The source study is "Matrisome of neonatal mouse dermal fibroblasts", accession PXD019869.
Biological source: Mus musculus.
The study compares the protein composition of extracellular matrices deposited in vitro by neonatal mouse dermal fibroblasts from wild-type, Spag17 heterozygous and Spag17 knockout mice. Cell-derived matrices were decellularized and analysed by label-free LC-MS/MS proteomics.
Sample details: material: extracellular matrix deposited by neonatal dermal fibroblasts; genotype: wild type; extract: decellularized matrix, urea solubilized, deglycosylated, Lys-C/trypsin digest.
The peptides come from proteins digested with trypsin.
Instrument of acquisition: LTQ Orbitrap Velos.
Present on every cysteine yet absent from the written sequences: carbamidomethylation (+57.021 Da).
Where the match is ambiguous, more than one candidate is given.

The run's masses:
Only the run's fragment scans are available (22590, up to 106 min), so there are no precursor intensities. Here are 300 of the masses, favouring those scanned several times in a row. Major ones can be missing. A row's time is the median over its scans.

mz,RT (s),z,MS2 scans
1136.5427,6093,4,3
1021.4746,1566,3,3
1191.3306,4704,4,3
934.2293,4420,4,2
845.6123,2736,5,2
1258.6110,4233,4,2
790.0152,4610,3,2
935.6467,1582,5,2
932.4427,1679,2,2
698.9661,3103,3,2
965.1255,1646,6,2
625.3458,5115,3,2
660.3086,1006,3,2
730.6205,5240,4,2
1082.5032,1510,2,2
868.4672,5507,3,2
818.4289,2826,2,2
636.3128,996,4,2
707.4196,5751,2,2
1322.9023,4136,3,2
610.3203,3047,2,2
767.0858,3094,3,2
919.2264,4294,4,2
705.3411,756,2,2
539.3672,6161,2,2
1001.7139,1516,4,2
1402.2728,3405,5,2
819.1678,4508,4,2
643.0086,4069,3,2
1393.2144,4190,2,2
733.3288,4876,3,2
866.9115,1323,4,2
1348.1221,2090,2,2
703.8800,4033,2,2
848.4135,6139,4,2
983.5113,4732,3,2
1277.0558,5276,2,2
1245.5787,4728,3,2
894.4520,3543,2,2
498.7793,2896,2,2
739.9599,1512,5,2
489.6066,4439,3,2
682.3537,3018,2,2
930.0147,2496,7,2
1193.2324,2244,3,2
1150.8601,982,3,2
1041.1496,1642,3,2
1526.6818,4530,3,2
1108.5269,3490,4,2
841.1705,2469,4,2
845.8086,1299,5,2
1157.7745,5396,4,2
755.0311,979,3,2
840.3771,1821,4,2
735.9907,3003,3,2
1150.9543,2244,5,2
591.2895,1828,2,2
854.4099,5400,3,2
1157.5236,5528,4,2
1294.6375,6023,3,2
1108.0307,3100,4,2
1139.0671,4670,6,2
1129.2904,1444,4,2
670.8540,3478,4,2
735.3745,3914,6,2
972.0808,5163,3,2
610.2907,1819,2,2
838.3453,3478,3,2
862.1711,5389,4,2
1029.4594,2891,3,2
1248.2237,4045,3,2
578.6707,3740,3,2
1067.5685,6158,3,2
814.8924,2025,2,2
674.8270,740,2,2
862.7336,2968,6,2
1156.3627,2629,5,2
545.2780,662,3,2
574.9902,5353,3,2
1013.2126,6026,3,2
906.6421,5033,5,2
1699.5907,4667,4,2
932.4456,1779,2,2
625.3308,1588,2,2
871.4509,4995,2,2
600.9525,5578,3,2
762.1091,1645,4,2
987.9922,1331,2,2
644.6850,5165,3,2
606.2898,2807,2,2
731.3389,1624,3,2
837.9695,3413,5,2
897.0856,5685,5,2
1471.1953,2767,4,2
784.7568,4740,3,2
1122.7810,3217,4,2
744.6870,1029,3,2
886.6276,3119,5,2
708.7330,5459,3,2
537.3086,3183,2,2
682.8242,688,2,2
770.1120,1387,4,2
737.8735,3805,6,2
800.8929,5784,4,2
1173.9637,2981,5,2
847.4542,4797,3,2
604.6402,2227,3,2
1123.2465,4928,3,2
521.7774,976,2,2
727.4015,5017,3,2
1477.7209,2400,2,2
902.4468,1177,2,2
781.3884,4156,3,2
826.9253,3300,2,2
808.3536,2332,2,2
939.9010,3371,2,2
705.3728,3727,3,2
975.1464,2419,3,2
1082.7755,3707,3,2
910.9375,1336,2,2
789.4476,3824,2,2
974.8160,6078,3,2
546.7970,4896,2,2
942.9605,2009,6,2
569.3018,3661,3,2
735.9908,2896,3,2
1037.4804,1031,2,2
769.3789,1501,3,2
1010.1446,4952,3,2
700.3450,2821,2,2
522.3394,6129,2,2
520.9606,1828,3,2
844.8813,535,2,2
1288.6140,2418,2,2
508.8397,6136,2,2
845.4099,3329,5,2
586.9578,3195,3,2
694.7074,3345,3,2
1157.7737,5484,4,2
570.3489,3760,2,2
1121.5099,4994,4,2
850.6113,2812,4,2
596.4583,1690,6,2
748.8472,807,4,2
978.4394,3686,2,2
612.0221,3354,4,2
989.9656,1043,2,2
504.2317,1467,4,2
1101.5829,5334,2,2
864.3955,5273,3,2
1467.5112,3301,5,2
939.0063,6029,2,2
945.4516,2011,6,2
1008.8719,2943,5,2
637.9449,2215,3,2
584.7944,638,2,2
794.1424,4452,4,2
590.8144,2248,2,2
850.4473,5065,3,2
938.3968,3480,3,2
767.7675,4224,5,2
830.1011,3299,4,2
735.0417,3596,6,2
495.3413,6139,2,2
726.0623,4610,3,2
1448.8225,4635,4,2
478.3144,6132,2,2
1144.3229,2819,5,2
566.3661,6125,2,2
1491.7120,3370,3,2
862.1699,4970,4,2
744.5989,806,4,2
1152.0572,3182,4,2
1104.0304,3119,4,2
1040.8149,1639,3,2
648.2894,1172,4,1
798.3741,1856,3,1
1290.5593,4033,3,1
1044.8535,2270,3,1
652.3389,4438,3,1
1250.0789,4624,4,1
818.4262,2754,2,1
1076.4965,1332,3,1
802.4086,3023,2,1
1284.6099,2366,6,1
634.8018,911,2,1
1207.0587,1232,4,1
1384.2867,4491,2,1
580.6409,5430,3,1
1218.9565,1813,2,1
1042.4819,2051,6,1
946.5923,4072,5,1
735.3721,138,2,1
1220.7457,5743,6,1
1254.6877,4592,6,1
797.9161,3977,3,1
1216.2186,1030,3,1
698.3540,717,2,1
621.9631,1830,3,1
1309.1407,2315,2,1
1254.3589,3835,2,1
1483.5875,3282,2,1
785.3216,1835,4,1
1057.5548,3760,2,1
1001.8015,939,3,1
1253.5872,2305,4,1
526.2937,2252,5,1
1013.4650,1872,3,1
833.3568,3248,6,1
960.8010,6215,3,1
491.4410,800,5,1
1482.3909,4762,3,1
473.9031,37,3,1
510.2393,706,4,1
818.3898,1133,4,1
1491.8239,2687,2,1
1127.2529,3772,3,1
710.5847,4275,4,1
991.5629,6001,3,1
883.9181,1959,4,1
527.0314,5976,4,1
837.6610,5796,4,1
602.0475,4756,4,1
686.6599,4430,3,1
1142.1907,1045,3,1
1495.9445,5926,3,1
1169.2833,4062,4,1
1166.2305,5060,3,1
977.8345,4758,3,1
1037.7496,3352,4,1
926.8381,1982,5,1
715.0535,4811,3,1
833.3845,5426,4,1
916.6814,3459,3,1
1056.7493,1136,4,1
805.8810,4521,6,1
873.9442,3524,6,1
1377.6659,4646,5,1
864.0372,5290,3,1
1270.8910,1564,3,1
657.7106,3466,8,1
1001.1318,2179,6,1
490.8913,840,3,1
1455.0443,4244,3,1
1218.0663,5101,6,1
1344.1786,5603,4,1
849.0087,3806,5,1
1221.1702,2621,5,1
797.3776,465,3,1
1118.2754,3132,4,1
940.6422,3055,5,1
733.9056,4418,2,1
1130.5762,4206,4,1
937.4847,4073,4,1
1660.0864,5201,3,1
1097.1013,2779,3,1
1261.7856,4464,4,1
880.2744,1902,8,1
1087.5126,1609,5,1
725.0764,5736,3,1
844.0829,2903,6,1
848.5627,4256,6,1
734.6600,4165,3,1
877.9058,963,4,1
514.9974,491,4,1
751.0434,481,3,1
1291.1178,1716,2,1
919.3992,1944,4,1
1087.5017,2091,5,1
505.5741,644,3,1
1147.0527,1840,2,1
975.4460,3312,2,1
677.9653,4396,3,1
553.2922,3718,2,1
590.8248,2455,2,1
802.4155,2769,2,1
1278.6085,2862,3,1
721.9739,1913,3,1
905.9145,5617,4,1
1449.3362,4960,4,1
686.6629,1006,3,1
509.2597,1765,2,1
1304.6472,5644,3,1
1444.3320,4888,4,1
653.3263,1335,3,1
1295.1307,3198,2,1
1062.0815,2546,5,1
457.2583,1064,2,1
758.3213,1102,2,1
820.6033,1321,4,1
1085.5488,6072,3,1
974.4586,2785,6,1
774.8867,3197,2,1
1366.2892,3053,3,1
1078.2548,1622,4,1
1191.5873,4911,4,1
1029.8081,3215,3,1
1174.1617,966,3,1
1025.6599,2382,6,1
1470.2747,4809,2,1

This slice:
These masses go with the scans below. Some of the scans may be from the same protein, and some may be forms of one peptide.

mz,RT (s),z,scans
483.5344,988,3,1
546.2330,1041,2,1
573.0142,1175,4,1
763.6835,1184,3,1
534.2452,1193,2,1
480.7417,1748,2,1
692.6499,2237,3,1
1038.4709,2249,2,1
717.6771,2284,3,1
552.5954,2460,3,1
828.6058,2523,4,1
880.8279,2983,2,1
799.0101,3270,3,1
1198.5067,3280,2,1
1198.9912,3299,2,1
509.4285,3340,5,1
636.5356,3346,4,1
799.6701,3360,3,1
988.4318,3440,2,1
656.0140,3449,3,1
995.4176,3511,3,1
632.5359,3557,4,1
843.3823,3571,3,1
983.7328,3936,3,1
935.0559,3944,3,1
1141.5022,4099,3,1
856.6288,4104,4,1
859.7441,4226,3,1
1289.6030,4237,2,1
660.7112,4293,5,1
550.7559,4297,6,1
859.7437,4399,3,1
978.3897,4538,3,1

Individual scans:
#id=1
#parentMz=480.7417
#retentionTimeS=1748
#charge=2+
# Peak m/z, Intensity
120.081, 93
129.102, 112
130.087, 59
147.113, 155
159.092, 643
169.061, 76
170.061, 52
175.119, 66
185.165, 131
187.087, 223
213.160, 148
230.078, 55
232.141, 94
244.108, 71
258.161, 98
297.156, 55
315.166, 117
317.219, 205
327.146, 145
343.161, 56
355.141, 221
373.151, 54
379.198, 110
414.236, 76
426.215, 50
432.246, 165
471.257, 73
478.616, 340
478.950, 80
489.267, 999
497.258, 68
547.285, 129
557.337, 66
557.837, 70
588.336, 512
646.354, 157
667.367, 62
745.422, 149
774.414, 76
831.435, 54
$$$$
First choice: EGWVGN[+0.9840]GIK, 99%
Protein: Fibrillin-2 (Fbn2, Q61555)
Matched peaks:
489.267,y5
159.092,W immonium
588.336,y6
355.141,b3-H2O
317.219,y3
432.246,y4
147.113,y1
129.102,y1-H2O
379.198,y7-NH3²⁺
414.236,y4-H2O
774.414,y7
169.061,b2-H2O
244.108,internal-GW
130.087,y1-NH3
343.161,internal-GN[+0.9840]GI
230.078,internal-GN[+0.9840]G
831.435,y8
373.151,b3

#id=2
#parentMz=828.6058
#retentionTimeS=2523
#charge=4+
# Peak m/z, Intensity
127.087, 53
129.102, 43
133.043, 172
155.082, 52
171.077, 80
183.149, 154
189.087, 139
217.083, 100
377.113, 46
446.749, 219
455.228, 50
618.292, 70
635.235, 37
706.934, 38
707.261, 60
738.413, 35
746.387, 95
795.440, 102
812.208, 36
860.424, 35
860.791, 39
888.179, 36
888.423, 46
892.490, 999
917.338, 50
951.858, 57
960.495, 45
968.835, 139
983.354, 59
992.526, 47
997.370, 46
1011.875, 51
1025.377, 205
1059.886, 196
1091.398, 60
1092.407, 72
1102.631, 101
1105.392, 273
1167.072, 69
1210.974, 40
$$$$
First choice: SECCCDGGRGWGHQCELCPLPGTAQYKK, 90%
Protein: Fibrillin-2 (Fbn2, Q61555)
Matched peaks:
892.490,y8
1105.392,b18²⁺
446.749,y8²⁺
1025.377,b17²⁺
133.043,C(cam) immonium
189.087,a2
968.835,b16²⁺
795.440,y7
1102.631,y10
217.083,b2
618.292,internal-PGTAQY
127.087,internal-PG-CO
155.082,internal-PG
455.228,internal-PGTAQ
377.113,b3
888.423,y15-NH3²⁺
129.102,y1-H2O
812.208,b6
738.413,y6

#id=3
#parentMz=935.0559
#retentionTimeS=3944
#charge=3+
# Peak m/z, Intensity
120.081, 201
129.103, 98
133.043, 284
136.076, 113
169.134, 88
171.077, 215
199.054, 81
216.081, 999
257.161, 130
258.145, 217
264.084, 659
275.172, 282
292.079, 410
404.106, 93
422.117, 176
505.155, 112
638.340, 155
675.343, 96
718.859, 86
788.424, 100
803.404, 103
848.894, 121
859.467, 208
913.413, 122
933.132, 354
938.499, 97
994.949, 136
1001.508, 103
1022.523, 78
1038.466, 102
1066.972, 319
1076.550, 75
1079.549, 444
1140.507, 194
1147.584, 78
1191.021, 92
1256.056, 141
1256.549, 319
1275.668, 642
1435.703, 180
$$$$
First choice: CM[+15.9949]NTFGSYECTCPVGYALREDQK via the M+1 peak, 99%
Protein: Fibrillin-2 (Fbn2, Q61555)
Matched peaks:
1275.668,y11
1079.549,y9
1066.972,y18²⁺
133.043,a1
275.172,y2
258.145,y2-NH3
859.467,y7
120.081,F immonium
1140.507,y19²⁺
1435.703,y12
422.117,b3
638.340,y11²⁺
994.949,y16²⁺
257.161,y2-H2O
913.413,y15²⁺
848.894,y14²⁺
136.076,Y immonium
505.155,b4-H2O
1038.466,y17²⁺
788.424,y6
129.103,y1-H2O
675.343,y5
404.106,b3-H2O
1191.021,y20²⁺
1022.523,y8

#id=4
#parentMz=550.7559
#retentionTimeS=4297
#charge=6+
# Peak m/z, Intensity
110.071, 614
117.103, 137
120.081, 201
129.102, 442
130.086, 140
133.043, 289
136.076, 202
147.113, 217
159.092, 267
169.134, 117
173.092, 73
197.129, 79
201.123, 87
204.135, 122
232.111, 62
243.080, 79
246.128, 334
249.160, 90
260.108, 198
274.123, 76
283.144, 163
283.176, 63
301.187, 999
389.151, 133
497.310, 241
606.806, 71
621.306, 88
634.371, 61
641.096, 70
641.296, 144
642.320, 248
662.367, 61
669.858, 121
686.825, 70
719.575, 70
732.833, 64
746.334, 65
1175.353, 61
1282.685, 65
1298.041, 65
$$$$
First choice: VCLDIRM[+15.9949]EHCFLKWDEDECIHPVPGK, 60%
Protein: Fibrillin-2 (Fbn2, Q61555), if the peptide is right
Matched peaks:
301.187,y3
110.071,H immonium
129.102,y1-H2O
246.128,internal-CL-CO
133.043,C(cam) immonium
159.092,W immonium
497.310,y5
147.113,y1
120.081,F immonium
260.108,b2
130.086,y1-NH3
389.151,internal-CLD
204.135,y2
169.134,internal-PV-CO
249.160,y5²⁺
197.129,internal-PV
274.123,internal-CL
283.176,y3-H2O
232.111,a2
634.371,y6

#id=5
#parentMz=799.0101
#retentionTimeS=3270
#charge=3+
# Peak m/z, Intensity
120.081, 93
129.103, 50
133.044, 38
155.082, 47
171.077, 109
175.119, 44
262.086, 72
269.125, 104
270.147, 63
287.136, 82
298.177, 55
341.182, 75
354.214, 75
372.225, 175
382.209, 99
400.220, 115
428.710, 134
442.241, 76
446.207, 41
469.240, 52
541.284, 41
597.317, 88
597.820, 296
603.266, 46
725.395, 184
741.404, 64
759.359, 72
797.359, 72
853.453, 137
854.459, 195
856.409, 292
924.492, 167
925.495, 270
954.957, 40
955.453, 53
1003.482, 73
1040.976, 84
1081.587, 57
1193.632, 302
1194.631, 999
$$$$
First choice: GVTCEDVNECEVFPGVCPNGR, 90%
Protein: Fibrillin-2 (Fbn2, Q61555)
Matched peaks:
856.409,y8
428.710,y8²⁺
120.081,F immonium
1003.482,y9
759.359,y7
129.103,a2
603.266,y5
175.119,y1
133.044,C(cam) immonium

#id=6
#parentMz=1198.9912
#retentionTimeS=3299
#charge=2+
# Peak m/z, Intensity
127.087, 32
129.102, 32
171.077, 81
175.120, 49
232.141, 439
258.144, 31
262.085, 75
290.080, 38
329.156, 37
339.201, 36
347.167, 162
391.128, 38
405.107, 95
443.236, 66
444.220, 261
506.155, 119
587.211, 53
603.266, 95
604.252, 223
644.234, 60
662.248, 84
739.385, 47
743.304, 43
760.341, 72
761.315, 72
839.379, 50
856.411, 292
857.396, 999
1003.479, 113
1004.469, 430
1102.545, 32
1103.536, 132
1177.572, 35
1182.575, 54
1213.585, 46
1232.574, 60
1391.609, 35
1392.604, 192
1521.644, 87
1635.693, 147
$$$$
First choice: GVTCEDVNECEVFPGVCPN[+0.9840]GR via the M+1 peak, 85%
Protein: Fibrillin-2 (Fbn2, Q61555)
Matched peaks:
857.396,y8
232.141,y2
1004.469,y9
444.220,y4
604.252,y5
1392.604,y12
347.167,y3
1635.693,y14
1103.536,y10
506.155,internal-TCED
405.107,internal-CED
1521.644,y13
662.248,b6
262.085,internal-TC
760.341,y7
761.315,b7
1232.574,y11
644.234,b6-H2O
175.120,y1
743.304,b7-H2O
290.080,internal-CE
391.128,internal-TCE
329.156,y3-H2O
129.102,a2
258.144,b3

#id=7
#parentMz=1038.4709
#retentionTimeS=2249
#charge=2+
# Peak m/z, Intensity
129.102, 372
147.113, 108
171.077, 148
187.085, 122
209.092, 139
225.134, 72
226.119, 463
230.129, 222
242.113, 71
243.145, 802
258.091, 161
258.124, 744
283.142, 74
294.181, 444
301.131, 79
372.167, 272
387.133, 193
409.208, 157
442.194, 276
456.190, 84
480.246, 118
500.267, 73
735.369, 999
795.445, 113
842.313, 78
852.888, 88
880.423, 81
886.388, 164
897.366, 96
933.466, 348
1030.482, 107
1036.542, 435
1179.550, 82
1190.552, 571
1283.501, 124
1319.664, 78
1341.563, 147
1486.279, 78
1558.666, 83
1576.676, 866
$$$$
First choice: AWNKPCEPCPTPGTADFK, 99%
Protein: Fibrillin-2 (Fbn2, Q61555)
Matched peaks:
735.369,y7
1576.676,y14
243.145,internal-NK
258.124,b2
1190.552,y11
294.181,y2
129.102,y1-H2O
933.466,y9
442.194,internal-PGTAD
372.167,b3
230.129,a2
387.133,internal-PCE
886.388,b7
258.091,internal-PC
409.208,y3
1341.563,b11
480.246,y4
147.113,y1
852.888,y15²⁺
456.190,internal-PCPT
1558.666,y14-H2O
301.131,internal-WN
500.267,b4

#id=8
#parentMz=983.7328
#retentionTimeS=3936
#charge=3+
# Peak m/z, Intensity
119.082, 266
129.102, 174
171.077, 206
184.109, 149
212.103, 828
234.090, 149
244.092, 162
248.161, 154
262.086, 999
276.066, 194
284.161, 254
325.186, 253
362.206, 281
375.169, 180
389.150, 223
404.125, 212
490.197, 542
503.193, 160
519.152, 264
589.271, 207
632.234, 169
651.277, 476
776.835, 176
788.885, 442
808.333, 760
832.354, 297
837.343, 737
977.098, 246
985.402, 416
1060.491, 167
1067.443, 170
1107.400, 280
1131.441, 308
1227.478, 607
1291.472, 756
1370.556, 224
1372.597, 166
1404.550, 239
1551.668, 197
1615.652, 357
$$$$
First choice: TCIDVNECDLNPNICM[+15.9949]FGECENTK, 99%
Protein: Fibrillin-2 (Fbn2, Q61555)
Matched peaks:
262.086,b2
212.103,internal-NP
808.333,y13²⁺
1291.472,y10
837.343,y7
1227.478,y10-CH4SO
490.197,b4
651.277,y5
1615.652,y13
1131.441,y9
832.354,b7
362.206,y3
1107.400,b9
519.152,internal-NECD
325.186,internal-LNP
1404.550,y11
389.150,internal-CID
404.125,internal-NEC
589.271,b5
276.066,internal-CD
375.169,b3
129.102,y1-H2O
1067.443,y9-CH4SO
244.092,internal-NE
503.193,internal-VNEC
248.161,y2
234.090,a2
184.109,internal-NP-CO

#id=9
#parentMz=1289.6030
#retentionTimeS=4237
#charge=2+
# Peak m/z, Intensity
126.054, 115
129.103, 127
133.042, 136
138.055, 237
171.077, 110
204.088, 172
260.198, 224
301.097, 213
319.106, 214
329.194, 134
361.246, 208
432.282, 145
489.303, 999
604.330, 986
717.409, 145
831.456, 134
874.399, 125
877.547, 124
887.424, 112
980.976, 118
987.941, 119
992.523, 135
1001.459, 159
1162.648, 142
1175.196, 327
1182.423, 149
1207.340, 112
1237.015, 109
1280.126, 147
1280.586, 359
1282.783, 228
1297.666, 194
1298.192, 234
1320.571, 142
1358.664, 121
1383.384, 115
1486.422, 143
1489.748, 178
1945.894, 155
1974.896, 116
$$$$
First choice: GTCWLNIQ[+0.9840]DNRCEVNIN[+0.9840]GATLK, 50% or GTCWLN[+0.9840]IQDNRCEVNIN[+0.9840]GATLK, 35%
Protein: Fibrillin-2 (Fbn2, Q61555)
Matched peaks, taking the likeliest candidate:
489.303,y5
604.330,y6
1280.586,precursor-H2O²⁺
260.198,y2
319.106,b3
301.097,b3-H2O
361.246,y3
1489.748,y13
717.409,y7
432.282,y4
133.042,C(cam) immonium
831.456,y8
129.103,y1-H2O
1358.664,y12-NH3
987.941,b16²⁺
980.976,y17²⁺
1974.896,b16

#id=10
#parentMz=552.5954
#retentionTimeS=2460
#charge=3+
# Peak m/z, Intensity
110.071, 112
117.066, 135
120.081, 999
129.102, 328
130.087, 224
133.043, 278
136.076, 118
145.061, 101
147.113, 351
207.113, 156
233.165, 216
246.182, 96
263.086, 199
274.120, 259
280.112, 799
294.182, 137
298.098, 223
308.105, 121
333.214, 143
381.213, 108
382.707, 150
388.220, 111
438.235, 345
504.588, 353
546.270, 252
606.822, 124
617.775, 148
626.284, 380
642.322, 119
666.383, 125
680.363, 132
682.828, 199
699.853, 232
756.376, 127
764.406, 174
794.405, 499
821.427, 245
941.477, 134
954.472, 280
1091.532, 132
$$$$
First choice: GSFICHCQLGYSVK, 99%
Protein: Fibrillin-2 (Fbn2, Q61555)
Matched peaks:
120.081,F immonium
626.284,y10²⁺
147.113,y1
129.102,y1-H2O
954.472,y8
133.043,C(cam) immonium
274.120,b3-H2O
546.270,y9²⁺
130.087,y1-NH3
298.098,internal-CH
682.828,y11²⁺
617.775,y10-NH3²⁺
333.214,y3
117.066,a2
1091.532,y9
666.383,y6
136.076,Y immonium
110.071,H immonium
145.061,b2
246.182,y2

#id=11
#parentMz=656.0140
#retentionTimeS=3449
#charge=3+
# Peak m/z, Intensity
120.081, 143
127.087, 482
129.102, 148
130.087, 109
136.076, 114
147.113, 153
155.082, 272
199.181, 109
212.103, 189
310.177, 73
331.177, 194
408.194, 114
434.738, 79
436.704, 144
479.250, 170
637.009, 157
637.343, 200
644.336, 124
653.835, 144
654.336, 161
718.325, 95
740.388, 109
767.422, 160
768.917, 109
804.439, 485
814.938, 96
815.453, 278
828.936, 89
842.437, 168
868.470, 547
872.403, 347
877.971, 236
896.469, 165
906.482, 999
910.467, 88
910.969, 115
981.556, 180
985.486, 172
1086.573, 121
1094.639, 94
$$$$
First choice: GPGFANRGDILTGRPFYK, 99%
Protein: Fibrillin-2 (Fbn2, Q61555)
Matched peaks:
906.482,y16²⁺
868.470,y7
804.439,y14²⁺
127.087,a2
872.403,b9
155.082,b2
877.971,y15²⁺
637.343,y17³⁺ 13C
212.103,b3
981.556,y8
985.486,b10
767.422,y6
637.009,y17³⁺
147.113,y1
129.102,y1-H2O
436.704,b9²⁺
120.081,F immonium
910.969,b17²⁺ 13C
408.194,internal-PFY
136.076,Y immonium
768.917,y13²⁺
130.087,y1-NH3
1094.639,y9
828.936,b16²⁺
910.467,b17²⁺
434.738,y7²⁺
310.177,y2

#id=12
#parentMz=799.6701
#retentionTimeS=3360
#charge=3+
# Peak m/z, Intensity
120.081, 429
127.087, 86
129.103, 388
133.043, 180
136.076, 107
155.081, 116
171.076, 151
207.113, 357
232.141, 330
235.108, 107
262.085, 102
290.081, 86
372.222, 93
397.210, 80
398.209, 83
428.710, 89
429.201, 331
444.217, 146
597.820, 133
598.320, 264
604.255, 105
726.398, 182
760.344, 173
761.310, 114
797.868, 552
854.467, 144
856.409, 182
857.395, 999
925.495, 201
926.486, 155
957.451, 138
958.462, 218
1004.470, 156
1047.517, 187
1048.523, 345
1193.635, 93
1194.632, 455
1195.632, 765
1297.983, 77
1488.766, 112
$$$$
First choice: GVTCEDVNECEVFPGVCPN[+0.9840]GR via the M+1 peak, 85% or GVTCEDVN[+0.9840]ECEVFPGVCPN[+0.9840]GR, 5%
Protein: Fibrillin-2 (Fbn2, Q61555)
Matched peaks, taking the likeliest candidate:
857.395,y8
120.081,F immonium
129.103,a2
429.201,y8²⁺
232.141,y2
133.043,C(cam) immonium
760.344,y7
1004.470,y9
444.217,y4
761.310,b7
604.255,y5

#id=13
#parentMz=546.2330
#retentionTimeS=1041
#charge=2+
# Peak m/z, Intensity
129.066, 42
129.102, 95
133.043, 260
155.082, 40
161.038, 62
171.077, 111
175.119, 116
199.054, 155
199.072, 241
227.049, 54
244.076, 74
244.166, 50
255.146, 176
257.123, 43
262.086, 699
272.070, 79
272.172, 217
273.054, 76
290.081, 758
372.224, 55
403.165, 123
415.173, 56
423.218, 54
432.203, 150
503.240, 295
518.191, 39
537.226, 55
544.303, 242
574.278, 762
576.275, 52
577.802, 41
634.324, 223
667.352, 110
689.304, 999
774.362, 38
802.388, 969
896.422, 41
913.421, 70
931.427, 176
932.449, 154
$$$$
First choice: CELDAACPR, 99%
Protein: Fibrillin-2 (Fbn2, Q61555)
Matched peaks:
689.304,y6
802.388,y7
574.278,y5
290.081,b2
262.086,a2
503.240,y4
133.043,a1
272.172,y2
931.427,y8
255.146,y2-NH3
432.203,y3
403.165,b3
175.119,y1
272.070,b2-H2O
913.421,y8-H2O
415.173,y3-NH3
537.226,precursor-H2O²⁺
518.191,b4

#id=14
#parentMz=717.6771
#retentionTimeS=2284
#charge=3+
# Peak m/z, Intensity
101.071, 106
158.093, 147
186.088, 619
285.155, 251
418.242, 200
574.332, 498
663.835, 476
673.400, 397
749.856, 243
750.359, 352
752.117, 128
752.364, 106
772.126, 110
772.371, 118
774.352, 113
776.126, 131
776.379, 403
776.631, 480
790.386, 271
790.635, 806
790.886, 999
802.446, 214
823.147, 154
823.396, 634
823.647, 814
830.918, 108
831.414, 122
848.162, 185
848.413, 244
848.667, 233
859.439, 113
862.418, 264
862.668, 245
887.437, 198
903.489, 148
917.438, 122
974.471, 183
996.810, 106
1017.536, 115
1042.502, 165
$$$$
First choice: FGPRGDGSLSCNTEVGVGVSR, 90%
Protein: Fibrillin-2 (Fbn2, Q61555)
Matched peaks:
574.332,y6
673.400,y7
802.446,y8
418.242,y4
887.437,b9
974.471,b10
903.489,y9
158.093,y1-NH3
1017.536,y10
859.439,a9
774.352,b8
752.364,y15-H2O²⁺

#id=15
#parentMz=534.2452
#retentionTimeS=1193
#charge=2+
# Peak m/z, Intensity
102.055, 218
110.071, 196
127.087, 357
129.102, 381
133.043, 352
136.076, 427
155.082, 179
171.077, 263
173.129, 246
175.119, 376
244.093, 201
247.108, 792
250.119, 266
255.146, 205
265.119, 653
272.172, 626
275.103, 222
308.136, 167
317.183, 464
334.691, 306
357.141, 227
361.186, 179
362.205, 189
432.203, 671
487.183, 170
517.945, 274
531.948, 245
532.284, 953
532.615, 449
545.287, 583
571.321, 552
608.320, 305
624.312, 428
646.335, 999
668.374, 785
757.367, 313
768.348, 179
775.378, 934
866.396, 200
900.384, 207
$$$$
First choice: EYETLCPR, 99%
Protein: Fibrillin-2 (Fbn2, Q61555)
Matched peaks:
646.335,y5
775.378,y6
432.203,y3
265.119,a2
272.172,y2
545.287,y4
136.076,Y immonium
175.119,y1
133.043,C(cam) immonium
757.367,y6-H2O
275.103,b2-H2O
102.055,a1
255.146,y2-NH3

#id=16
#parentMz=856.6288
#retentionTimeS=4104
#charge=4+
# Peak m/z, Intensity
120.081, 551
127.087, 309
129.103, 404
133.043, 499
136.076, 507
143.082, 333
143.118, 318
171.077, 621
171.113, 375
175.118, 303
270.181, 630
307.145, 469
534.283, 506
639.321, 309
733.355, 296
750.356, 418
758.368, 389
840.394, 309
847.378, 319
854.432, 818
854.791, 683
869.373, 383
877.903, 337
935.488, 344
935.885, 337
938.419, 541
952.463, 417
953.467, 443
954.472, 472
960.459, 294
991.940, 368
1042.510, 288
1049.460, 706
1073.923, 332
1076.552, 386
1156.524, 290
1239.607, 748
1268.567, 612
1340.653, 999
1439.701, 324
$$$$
First choice: VGYTTDISGTACVDLDECSQSPKPCNFICK via the M+1 peak, 60%
Protein: Fibrillin-2 (Fbn2, Q61555), if the peptide is right
Matched peaks:
1049.460,y17²⁺
120.081,F immonium
938.419,y7
136.076,Y immonium
133.043,C(cam) immonium
307.145,y2
750.356,b7
129.103,a2
869.373,y14-NH3²⁺
991.940,y16²⁺
877.903,y14²⁺
733.355,y12²⁺

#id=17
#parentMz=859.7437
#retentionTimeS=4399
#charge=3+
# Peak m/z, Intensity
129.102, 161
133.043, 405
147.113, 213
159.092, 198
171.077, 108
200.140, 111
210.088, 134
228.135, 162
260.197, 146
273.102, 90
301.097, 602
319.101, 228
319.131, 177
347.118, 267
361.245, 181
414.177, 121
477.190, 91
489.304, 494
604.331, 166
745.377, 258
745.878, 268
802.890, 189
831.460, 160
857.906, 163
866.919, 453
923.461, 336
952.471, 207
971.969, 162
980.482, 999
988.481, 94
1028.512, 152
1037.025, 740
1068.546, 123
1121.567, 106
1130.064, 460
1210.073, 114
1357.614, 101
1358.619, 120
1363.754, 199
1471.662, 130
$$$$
First choice: GTCWLNIQDNRCEVNIN[+0.9840]GATLK, 99%
Protein: Fibrillin-2 (Fbn2, Q61555)
Matched peaks:
980.482,y17²⁺
1037.025,y18²⁺
301.097,b3-H2O
489.304,y5
1130.064,y19²⁺
866.919,y15²⁺
133.043,C(cam) immonium
923.461,y16²⁺
745.878,y13²⁺ 13C
347.118,internal-CW
745.377,y13²⁺
147.113,y1
159.092,W immonium
802.890,y14²⁺
361.245,y3
604.331,y6
857.906,y15-H2O²⁺
228.135,internal-LN
971.969,y17-NH3²⁺
129.102,y1-H2O
831.460,y8
1028.512,y18-NH3²⁺
260.197,y2
1358.619,b11
1210.073,y20²⁺
200.140,internal-LN-CO

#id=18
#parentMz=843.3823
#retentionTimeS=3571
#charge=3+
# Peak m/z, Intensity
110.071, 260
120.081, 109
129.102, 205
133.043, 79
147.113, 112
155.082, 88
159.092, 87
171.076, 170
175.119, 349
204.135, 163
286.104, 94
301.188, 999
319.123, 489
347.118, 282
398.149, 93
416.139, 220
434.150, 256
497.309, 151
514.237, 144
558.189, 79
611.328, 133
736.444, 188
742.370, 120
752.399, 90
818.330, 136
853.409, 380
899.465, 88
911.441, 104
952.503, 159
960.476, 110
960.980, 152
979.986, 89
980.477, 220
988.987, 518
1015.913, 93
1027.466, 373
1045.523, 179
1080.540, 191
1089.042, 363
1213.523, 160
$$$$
First choice: MEHCFLKWDEDECIHPVPGK via the M+1 peak, 90%
Protein: Fibrillin-2 (Fbn2, Q61555)
Matched peaks:
301.188,y3
110.071,H immonium
129.102,y1-H2O
204.135,y2
497.309,y5
818.330,b6
147.113,y1
120.081,F immonium
398.149,b3
1015.913,b15²⁺
159.092,W immonium
133.043,C(cam) immonium
558.189,b4

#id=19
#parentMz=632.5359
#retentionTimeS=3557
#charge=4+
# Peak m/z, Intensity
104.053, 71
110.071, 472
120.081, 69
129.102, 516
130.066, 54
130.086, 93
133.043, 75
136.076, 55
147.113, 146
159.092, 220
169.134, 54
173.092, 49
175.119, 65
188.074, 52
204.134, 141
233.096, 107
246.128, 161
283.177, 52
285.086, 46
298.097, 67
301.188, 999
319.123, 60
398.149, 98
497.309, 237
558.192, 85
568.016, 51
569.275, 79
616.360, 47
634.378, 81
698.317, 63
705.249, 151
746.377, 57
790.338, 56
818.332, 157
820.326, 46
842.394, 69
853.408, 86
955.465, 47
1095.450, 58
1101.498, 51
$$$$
First choice: MEHCFLKWDEDECIHPVPGK, 90%
Protein: Fibrillin-2 (Fbn2, Q61555)
Matched peaks:
301.188,y3
129.102,y1-H2O
110.071,H immonium
497.309,y5
159.092,W immonium
818.332,b6
705.249,b5
147.113,y1
204.134,y2
233.096,a2
398.149,b3
130.086,y1-NH3
133.043,C(cam) immonium
104.053,M immonium
120.081,F immonium
298.097,internal-HC
698.317,y12²⁺
790.338,a6
283.177,y3-H2O

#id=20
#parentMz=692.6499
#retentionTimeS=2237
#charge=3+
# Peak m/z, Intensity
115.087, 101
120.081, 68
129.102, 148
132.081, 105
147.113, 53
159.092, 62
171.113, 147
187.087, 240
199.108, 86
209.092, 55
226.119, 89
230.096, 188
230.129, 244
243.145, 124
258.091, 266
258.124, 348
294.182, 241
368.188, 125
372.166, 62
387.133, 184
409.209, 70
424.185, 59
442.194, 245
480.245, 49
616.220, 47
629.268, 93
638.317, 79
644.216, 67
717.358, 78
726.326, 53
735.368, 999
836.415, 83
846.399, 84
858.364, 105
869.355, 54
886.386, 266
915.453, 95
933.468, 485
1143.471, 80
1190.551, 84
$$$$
The same neutral mass as scan 7, at another charge and at about the same time. The peaks in common include that scan's b7, y1, y2, y3, y4, y7, y9 and y11.
First choice: AWNKPCEPCPTPGTADFK, 99%
Protein: Fibrillin-2 (Fbn2, Q61555)
Matched peaks:
735.368,y7
933.468,y9
258.124,b2
258.091,internal-PC
886.386,b7
442.194,internal-PGTAD
230.129,a2
294.182,y2
230.096,internal-PC-CO
387.133,internal-PCE
129.102,y1-H2O
171.113,internal-PT-CO
368.188,y7²⁺
243.145,internal-NK
915.453,y9-H2O
199.108,internal-PT
1190.551,y11
836.415,y8
1143.471,b9
638.317,y6
717.358,y7-H2O
409.209,y3
120.081,F immonium
644.216,internal-PCEPC
372.166,b3
159.092,W immonium
869.355,b7-NH3
147.113,y1
480.245,y4

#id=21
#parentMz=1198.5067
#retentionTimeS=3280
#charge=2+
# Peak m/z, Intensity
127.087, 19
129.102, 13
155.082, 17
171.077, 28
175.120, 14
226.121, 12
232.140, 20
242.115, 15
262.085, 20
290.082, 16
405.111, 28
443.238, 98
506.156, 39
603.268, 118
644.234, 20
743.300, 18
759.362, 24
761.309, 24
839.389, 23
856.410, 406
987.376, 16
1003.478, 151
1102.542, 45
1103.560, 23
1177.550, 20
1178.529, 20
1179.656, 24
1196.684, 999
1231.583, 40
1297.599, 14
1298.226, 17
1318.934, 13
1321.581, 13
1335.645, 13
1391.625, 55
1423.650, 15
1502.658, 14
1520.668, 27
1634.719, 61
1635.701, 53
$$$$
First choice: GVTCEDVNECEVFPGVCPNGR via the M+1 peak, 70% or GVTCEDVN[+0.9840]ECEVFPGVCPNGR, 20%
Protein: Fibrillin-2 (Fbn2, Q61555)
Matched peaks, taking the likeliest candidate:
856.410,y8
1003.478,y9
603.268,y5
443.238,y4
1634.719,y14
1391.625,y12
1102.542,y10
1231.583,y11
506.156,internal-TCED
405.111,internal-CED
1520.668,y13
759.362,y7
761.309,b7
839.389,y8-NH3
262.085,internal-TC
644.234,b6-H2O
232.140,y2
127.087,internal-PG-CO
743.300,b7-H2O
155.082,internal-PG
987.376,b9-NH3
290.082,internal-CE
175.120,y1
1502.658,y13-H2O
129.102,a2

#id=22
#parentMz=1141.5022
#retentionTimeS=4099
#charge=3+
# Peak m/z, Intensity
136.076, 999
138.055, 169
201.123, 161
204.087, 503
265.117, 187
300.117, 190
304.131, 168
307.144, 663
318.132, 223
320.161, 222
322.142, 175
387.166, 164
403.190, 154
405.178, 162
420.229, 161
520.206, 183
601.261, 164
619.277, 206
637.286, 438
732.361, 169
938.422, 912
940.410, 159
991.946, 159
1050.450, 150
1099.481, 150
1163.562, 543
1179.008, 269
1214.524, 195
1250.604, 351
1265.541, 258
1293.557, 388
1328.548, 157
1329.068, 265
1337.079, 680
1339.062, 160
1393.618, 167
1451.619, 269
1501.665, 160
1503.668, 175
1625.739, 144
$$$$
First choice: VGYTTDISGTACVDLDECSQSPKPCNFICK, 90%
Protein: Fibrillin-2 (Fbn2, Q61555)
Matched peaks:
136.076,Y immonium
938.422,y7
1337.079,y23²⁺
307.144,y2
1163.562,y9
637.286,b6
1293.557,y22²⁺
1250.604,y10
1179.008,y19²⁺
318.132,internal-TTD
320.161,b3
619.277,b6-H2O
1214.524,y20²⁺
300.117,internal-TTD-H2O
265.117,internal-YT
322.142,internal-GYT
732.361,b7-H2O
304.131,internal-GYT-H2O
1393.618,y24²⁺
201.123,internal-IS
420.229,y3
1501.665,y26²⁺
991.946,y16²⁺
1328.548,y23-NH3²⁺
1625.739,y13

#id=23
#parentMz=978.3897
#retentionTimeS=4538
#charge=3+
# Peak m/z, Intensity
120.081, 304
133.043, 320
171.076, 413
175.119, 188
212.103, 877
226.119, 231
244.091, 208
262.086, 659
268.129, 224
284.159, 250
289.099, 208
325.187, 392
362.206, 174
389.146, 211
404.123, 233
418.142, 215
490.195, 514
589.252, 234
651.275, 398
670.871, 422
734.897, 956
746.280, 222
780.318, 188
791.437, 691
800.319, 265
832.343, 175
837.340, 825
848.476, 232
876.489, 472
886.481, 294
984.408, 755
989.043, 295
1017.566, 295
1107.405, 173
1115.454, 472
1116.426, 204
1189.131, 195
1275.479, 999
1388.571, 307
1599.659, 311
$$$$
Against scan 8, the neutral mass is about 16.03 Da lighter. Shared peaks include that scan's b2, b4, b7, b9, y3, y5 and y7.
First choice: TCIDVNECDLNPNICMFGECENTK, 90%
Protein: Fibrillin-2 (Fbn2, Q61555)
Matched peaks:
1275.479,y10
212.103,internal-NP
837.340,y7
984.408,y8
262.086,b2
490.195,b4
1115.454,y9
651.275,y5
325.187,internal-LNP
133.043,C(cam) immonium
1599.659,y13
1388.571,y11
120.081,F immonium
404.123,internal-NEC
389.146,internal-CID
244.091,internal-NE
780.318,y6
832.343,b7
362.206,y3
1107.405,b9

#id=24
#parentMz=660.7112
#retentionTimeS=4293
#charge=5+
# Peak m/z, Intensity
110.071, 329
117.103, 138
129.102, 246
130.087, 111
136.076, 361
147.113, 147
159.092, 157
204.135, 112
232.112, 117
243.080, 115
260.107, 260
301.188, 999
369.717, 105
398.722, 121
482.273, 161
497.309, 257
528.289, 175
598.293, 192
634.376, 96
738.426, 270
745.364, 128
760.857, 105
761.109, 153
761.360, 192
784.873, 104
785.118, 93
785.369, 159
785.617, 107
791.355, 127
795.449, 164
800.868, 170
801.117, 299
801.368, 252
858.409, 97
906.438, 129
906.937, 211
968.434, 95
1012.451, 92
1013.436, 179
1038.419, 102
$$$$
Against scan 19, the neutral mass is about 772.41 Da heavier. Shared peaks include that scan's y1, y2, y3 and y5.
First choice: VCLDIRM[+15.9949]EHCFLKWDEDECIHPVPGK, 90%
Protein: Fibrillin-2 (Fbn2, Q61555)
Matched peaks:
301.188,y3
110.071,H immonium
260.107,b2
497.309,y5
129.102,y1-H2O
159.092,W immonium
147.113,y1
791.355,y13²⁺
232.112,a2
204.135,y2
130.087,y1-NH3

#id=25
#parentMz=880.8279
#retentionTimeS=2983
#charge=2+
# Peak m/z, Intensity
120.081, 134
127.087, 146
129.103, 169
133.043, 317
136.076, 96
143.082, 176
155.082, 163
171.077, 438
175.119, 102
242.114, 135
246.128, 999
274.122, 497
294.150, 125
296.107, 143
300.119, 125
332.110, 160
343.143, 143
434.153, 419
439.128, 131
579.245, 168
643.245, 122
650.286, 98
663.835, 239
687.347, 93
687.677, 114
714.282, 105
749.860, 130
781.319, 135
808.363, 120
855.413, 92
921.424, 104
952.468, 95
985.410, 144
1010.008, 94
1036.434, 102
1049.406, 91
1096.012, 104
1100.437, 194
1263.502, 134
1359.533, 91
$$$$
First choice: CLCYDGFMASM[+15.9949]DM[+15.9949]K, 90%
Protein: Fibrillin-2 (Fbn2, Q61555)
Matched peaks:
246.128,a2
274.122,b2
434.153,b3
133.043,a1
1100.437,y10-CH4SO
129.103,y1-H2O
579.245,y5-CH4SO
985.410,y9-CH4SO
781.319,y7-CH4SO
120.081,F immonium
1263.502,y11-CH4SO
439.128,internal-CYD
294.150,y2
643.245,y5
714.282,y6
650.286,y6-CH4SO
136.076,Y immonium
1049.406,y9

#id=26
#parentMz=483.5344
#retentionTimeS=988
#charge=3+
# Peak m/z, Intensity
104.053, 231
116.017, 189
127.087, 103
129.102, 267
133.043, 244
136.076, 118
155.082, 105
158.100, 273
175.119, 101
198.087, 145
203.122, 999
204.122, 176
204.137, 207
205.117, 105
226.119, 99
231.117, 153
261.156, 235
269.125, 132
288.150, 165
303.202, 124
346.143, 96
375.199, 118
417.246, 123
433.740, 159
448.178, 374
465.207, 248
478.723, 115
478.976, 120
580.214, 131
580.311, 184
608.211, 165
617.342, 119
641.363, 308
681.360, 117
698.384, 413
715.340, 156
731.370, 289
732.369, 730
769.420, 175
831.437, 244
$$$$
First choice: RMCCCTYNVGK, 99%
Protein: Fibrillin-2 (Fbn2, Q61555)
Matched peaks:
448.178,b3
129.102,y1-H2O
133.043,C(cam) immonium
104.053,M immonium
204.137,y2
580.311,y5
288.150,b2
608.211,b4
580.214,a4
303.202,y3
417.246,y4
136.076,Y immonium
681.360,y6

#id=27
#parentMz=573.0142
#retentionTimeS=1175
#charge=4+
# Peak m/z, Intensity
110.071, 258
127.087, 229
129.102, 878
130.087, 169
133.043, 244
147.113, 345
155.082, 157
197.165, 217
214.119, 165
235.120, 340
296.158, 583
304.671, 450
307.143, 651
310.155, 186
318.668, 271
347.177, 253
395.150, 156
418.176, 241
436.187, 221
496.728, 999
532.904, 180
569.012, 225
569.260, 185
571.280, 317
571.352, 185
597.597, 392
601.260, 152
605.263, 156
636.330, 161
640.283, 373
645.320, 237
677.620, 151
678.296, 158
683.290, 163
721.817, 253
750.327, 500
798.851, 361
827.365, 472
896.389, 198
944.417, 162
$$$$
First choice: KICPHGPGYATDGRDIDECK, 99%
Protein: Fibrillin-2 (Fbn2, Q61555)
Matched peaks:
496.728,y8²⁺
129.102,y1-H2O
307.143,y2
750.327,y13²⁺
827.365,y15²⁺
597.597,y16³⁺
640.283,y11²⁺
798.851,y14²⁺
147.113,y1
235.120,internal-PH
318.668,b5²⁺
110.071,H immonium
347.177,b6²⁺
721.817,y12²⁺
133.043,C(cam) immonium
418.176,y3-H2O
127.087,internal-GP-CO
436.187,y3
310.155,b5-NH3²⁺
532.904,y14³⁺
130.087,y1-NH3
683.290,y18³⁺
944.417,y17²⁺
636.330,b5
155.082,internal-GP
395.150,internal-CPH

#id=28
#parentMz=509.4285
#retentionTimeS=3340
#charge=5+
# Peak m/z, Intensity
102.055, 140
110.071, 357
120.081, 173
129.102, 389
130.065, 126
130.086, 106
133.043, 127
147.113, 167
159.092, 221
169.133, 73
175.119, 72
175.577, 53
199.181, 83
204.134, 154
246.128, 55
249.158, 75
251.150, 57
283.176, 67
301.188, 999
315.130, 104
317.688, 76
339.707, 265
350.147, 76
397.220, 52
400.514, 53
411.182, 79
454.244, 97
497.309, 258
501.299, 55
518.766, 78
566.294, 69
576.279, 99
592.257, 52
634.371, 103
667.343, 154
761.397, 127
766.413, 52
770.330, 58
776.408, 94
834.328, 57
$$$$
Against scan 19, this peptide measures about 15.99 Da heavier. Shared peaks include scan 19's y1, y2, y3 and y5. Shifted by that mass: that scan's b6 to 834.328.
First choice: M[+15.9949]EHCFLKWDEDECIHPVPGK, 90%
Protein: Fibrillin-2 (Fbn2, Q61555)
Matched peaks:
301.188,y3
129.102,y1-H2O
110.071,H immonium
497.309,y5
159.092,W immonium
120.081,F immonium
147.113,y1
204.134,y2
102.055,E immonium
133.043,C(cam) immonium
130.086,y1-NH3
634.371,y6
576.279,y10²⁺
454.244,y8²⁺
411.182,internal-CIH
518.766,y9²⁺
317.688,y6²⁺
350.147,b3-CH4SO
249.158,y5²⁺
283.176,y3-H2O
770.330,b6-CH4SO
251.150,internal-IH
834.328,b6

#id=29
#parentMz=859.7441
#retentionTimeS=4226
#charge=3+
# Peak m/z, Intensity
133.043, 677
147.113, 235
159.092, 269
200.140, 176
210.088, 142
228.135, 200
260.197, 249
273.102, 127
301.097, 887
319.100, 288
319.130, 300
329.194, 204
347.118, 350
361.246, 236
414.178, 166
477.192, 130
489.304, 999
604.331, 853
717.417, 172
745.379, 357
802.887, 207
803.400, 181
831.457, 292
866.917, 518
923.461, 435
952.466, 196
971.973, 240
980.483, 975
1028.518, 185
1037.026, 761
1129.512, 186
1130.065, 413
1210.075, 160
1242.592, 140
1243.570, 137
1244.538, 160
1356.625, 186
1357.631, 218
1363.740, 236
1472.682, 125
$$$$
The same precursor as scan 17, but 3 min earlier. Recurring here: scan 17's y13²⁺, y14²⁺, y15²⁺, y16²⁺, y17²⁺, y18²⁺, y19²⁺ and y20²⁺.
First choice: GTCWLNIQDNRCEVNIN[+0.9840]GATLK, 99%
Protein: Fibrillin-2 (Fbn2, Q61555)
Matched peaks:
489.304,y5
980.483,y17²⁺
301.097,b3-H2O
604.331,y6
1037.026,y18²⁺
133.043,C(cam) immonium
866.917,y15²⁺
923.461,y16²⁺
1130.065,y19²⁺
745.379,y13²⁺
347.118,internal-CW
831.457,y8
159.092,W immonium
260.197,y2
971.973,y17-NH3²⁺
361.246,y3
147.113,y1
802.887,y14²⁺
228.135,internal-LN
1028.518,y18-NH3²⁺
200.140,internal-LN-CO
717.417,y7
1210.075,y20²⁺

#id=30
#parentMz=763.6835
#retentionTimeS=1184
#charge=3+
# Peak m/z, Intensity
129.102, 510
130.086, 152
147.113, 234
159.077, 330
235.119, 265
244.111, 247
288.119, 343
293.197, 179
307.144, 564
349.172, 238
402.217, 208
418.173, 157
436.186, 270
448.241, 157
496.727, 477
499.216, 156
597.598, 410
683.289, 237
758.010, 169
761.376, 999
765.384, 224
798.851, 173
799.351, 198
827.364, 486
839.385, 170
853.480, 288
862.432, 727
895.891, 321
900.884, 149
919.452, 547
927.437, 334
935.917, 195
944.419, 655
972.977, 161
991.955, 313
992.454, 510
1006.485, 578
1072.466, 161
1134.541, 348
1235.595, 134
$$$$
The same neutral mass as scan 27, in a different charge state and at about the same time. The peaks in common include that scan's y1, y2, y3, y8²⁺, y14²⁺, y15²⁺, y17²⁺ and y18³⁺.
First choice: KICPHGPGYATDGRDIDECK, 90%
Protein: Fibrillin-2 (Fbn2, Q61555)
Matched peaks:
944.419,y17²⁺
307.144,y2
129.102,y1-H2O
992.454,y8
827.364,y15²⁺
496.727,y8²⁺
288.119,internal-ATD
927.437,b17²⁺
895.891,y16²⁺
991.955,b18²⁺
436.186,y3
235.119,internal-PH
683.289,y18³⁺
147.113,y1
402.217,b3
799.351,y14²⁺ 13C
798.851,y14²⁺
758.010,precursor-NH3³⁺
1072.466,y19-NH3²⁺
418.173,y3-H2O
130.086,y1-NH3

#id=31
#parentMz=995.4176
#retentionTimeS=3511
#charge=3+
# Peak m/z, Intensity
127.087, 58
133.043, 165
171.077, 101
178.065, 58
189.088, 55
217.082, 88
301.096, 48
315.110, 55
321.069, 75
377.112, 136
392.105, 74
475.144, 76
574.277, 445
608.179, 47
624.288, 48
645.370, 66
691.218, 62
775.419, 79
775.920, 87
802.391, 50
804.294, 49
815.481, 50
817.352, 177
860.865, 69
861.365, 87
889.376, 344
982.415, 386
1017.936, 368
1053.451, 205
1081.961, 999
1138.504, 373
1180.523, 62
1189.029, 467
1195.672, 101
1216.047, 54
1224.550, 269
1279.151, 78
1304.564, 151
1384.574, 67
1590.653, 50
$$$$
First choice: SECCATLGAAWGSPCERCELDAACPR, 99%
Protein: Fibrillin-2 (Fbn2, Q61555)
Matched peaks:
1081.961,y19²⁺
1189.029,y21²⁺
574.277,y5
982.415,y16²⁺
1138.504,y20²⁺
1017.936,y17²⁺
889.376,y15²⁺
1224.550,y22²⁺
1053.451,y18²⁺
817.352,y13²⁺
133.043,C(cam) immonium
1304.564,y23²⁺
377.112,b3
217.082,b2
861.365,y14²⁺ 13C
321.069,internal-CC
392.105,internal-CCA
860.865,y14²⁺
1384.574,y24²⁺
691.218,b6-H2O
1180.523,y21-NH3²⁺
189.088,a2
1216.047,y22-NH3²⁺
802.391,y7
624.288,y10²⁺
608.179,b5

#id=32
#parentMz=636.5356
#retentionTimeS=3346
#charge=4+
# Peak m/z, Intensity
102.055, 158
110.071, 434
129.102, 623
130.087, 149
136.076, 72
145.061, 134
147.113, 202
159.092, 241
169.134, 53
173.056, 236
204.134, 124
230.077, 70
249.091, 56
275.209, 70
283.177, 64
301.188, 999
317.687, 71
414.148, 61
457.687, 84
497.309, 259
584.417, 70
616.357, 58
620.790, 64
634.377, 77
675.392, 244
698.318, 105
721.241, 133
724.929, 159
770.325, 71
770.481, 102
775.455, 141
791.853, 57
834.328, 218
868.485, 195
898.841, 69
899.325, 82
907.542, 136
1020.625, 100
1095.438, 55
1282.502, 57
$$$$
The same neutral mass as scan 28, in a different charge state and at about the same time. Recurring here: that scan's b6, y1, y2, y3, y5 and y6²⁺.
First choice: M[+15.9949]EHCFLKWDEDECIHPVPGK, 98%
Protein: Fibrillin-2 (Fbn2, Q61555)
Matched peaks:
301.188,y3
129.102,y1-H2O
110.071,H immonium
497.309,y5
159.092,W immonium
834.328,b6
147.113,y1
102.055,E immonium
130.087,y1-NH3
721.241,b5
204.134,y2
698.318,y12²⁺
770.325,b6-CH4SO
317.687,y6²⁺
898.841,b13²⁺
283.177,y3-H2O
414.148,b3
249.091,a2

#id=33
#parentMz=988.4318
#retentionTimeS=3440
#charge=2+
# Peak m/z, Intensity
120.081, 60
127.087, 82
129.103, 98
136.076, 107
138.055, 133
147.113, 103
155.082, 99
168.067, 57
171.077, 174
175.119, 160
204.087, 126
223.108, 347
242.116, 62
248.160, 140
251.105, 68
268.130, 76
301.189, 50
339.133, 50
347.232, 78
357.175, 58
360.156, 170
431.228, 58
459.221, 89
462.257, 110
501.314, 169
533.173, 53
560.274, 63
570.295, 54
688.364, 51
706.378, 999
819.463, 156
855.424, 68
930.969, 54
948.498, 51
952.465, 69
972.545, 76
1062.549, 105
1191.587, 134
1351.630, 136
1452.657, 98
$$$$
First choice: SYN[+0.9840]GTTCENELPFN[+0.9840]VTK, 95%
Protein: Fibrillin-2 (Fbn2, Q61555)
Matched peaks:
706.378,y6
223.108,a2
360.156,internal-PFN[+0.9840]
819.463,y7
248.160,y2
1351.630,y11
1191.587,y10
462.257,y4
136.076,Y immonium
1062.549,y9
147.113,y1
1452.657,y12
129.103,y1-H2O
459.221,internal-PFN[+0.9840]V
347.232,y3
251.105,b2
560.274,internal-PFN[+0.9840]VT
120.081,F immonium
357.175,internal-NEL
688.364,y6-H2O
948.498,y8

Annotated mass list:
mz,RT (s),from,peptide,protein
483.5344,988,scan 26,RMCCCTYNVGK,Fbn2
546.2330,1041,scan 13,CELDAACPR,Fbn2
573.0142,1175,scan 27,KICPHGPGYATDGRDIDECK,Fbn2
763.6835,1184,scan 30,KICPHGPGYATDGRDIDECK,Fbn2
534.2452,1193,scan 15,EYETLCPR,Fbn2
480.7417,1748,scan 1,EGWVGN[+0.9840]GIK,Fbn2
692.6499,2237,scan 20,AWNKPCEPCPTPGTADFK,Fbn2
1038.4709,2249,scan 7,AWNKPCEPCPTPGTADFK,Fbn2
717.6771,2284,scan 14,FGPRGDGSLSCNTEVGVGVSR,Fbn2
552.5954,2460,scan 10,GSFICHCQLGYSVK,Fbn2
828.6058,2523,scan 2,SECCCDGGRGWGHQCELCPLPGTAQYKK,Fbn2
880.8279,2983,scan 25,CLCYDGFMASM[+15.9949]DM[+15.9949]K,Fbn2
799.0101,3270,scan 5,GVTCEDVNECEVFPGVCPNGR,Fbn2
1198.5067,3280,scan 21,GVTCEDVNECEVFPGVCPNGR via the M+1 peak (uncertain),Fbn2
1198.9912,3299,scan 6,GVTCEDVNECEVFPGVCPN[+0.9840]GR via the M+1 peak,Fbn2
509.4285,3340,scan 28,M[+15.9949]EHCFLKWDEDECIHPVPGK,Fbn2
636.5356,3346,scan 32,M[+15.9949]EHCFLKWDEDECIHPVPGK,Fbn2
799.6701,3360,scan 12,GVTCEDVNECEVFPGVCPN[+0.9840]GR via the M+1 peak,Fbn2
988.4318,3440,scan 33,SYN[+0.9840]GTTCENELPFN[+0.9840]VTK,Fbn2
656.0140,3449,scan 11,GPGFANRGDILTGRPFYK,Fbn2
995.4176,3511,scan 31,SECCATLGAAWGSPCERCELDAACPR,Fbn2
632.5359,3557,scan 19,MEHCFLKWDEDECIHPVPGK,Fbn2
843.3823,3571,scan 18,MEHCFLKWDEDECIHPVPGK via the M+1 peak,Fbn2
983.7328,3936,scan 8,TCIDVNECDLNPNICM[+15.9949]FGECENTK,Fbn2
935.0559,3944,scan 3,CM[+15.9949]NTFGSYECTCPVGYALREDQK via the M+1 peak,Fbn2
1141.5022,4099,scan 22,VGYTTDISGTACVDLDECSQSPKPCNFICK,Fbn2
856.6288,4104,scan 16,VGYTTDISGTACVDLDECSQSPKPCNFICK via the M+1 peak (uncertain),"Fbn2, if the peptide is right"
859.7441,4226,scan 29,GTCWLNIQDNRCEVNIN[+0.9840]GATLK,Fbn2
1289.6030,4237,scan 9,GTCWLNIQ[+0.9840]DNRCEVNIN[+0.9840]GATLK (site uncertain),Fbn2
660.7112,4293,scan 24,VCLDIRM[+15.9949]EHCFLKWDEDECIHPVPGK,Fbn2
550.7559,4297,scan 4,VCLDIRM[+15.9949]EHCFLKWDEDECIHPVPGK (uncertain),"Fbn2, if the peptide is right"
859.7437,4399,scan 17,GTCWLNIQDNRCEVNIN[+0.9840]GATLK,Fbn2
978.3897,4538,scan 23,TCIDVNECDLNPNICMFGECENTK,Fbn2

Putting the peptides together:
- Scans 1, 2, 3, 5, 6, 7, 8, 9, 10, 11, 12, 13, 14, 15, 17, 18, 19, 20, 21, 22, 23, 24, 25, 26, 27, 28, 29, 30, 31, 32 and 33: 20 peptides of Fibrillin-2 (Fbn2, Q61555). These scans cover residues 889-936, 943-963, 987-1012, 1040-1065, 1301-1352, 1390-1398, 1576-1596, 1736-1781, 2261-2283, 2401-2447 and 2471-2500 of its 2907 residues. Scans 4 and 16 may belong here too.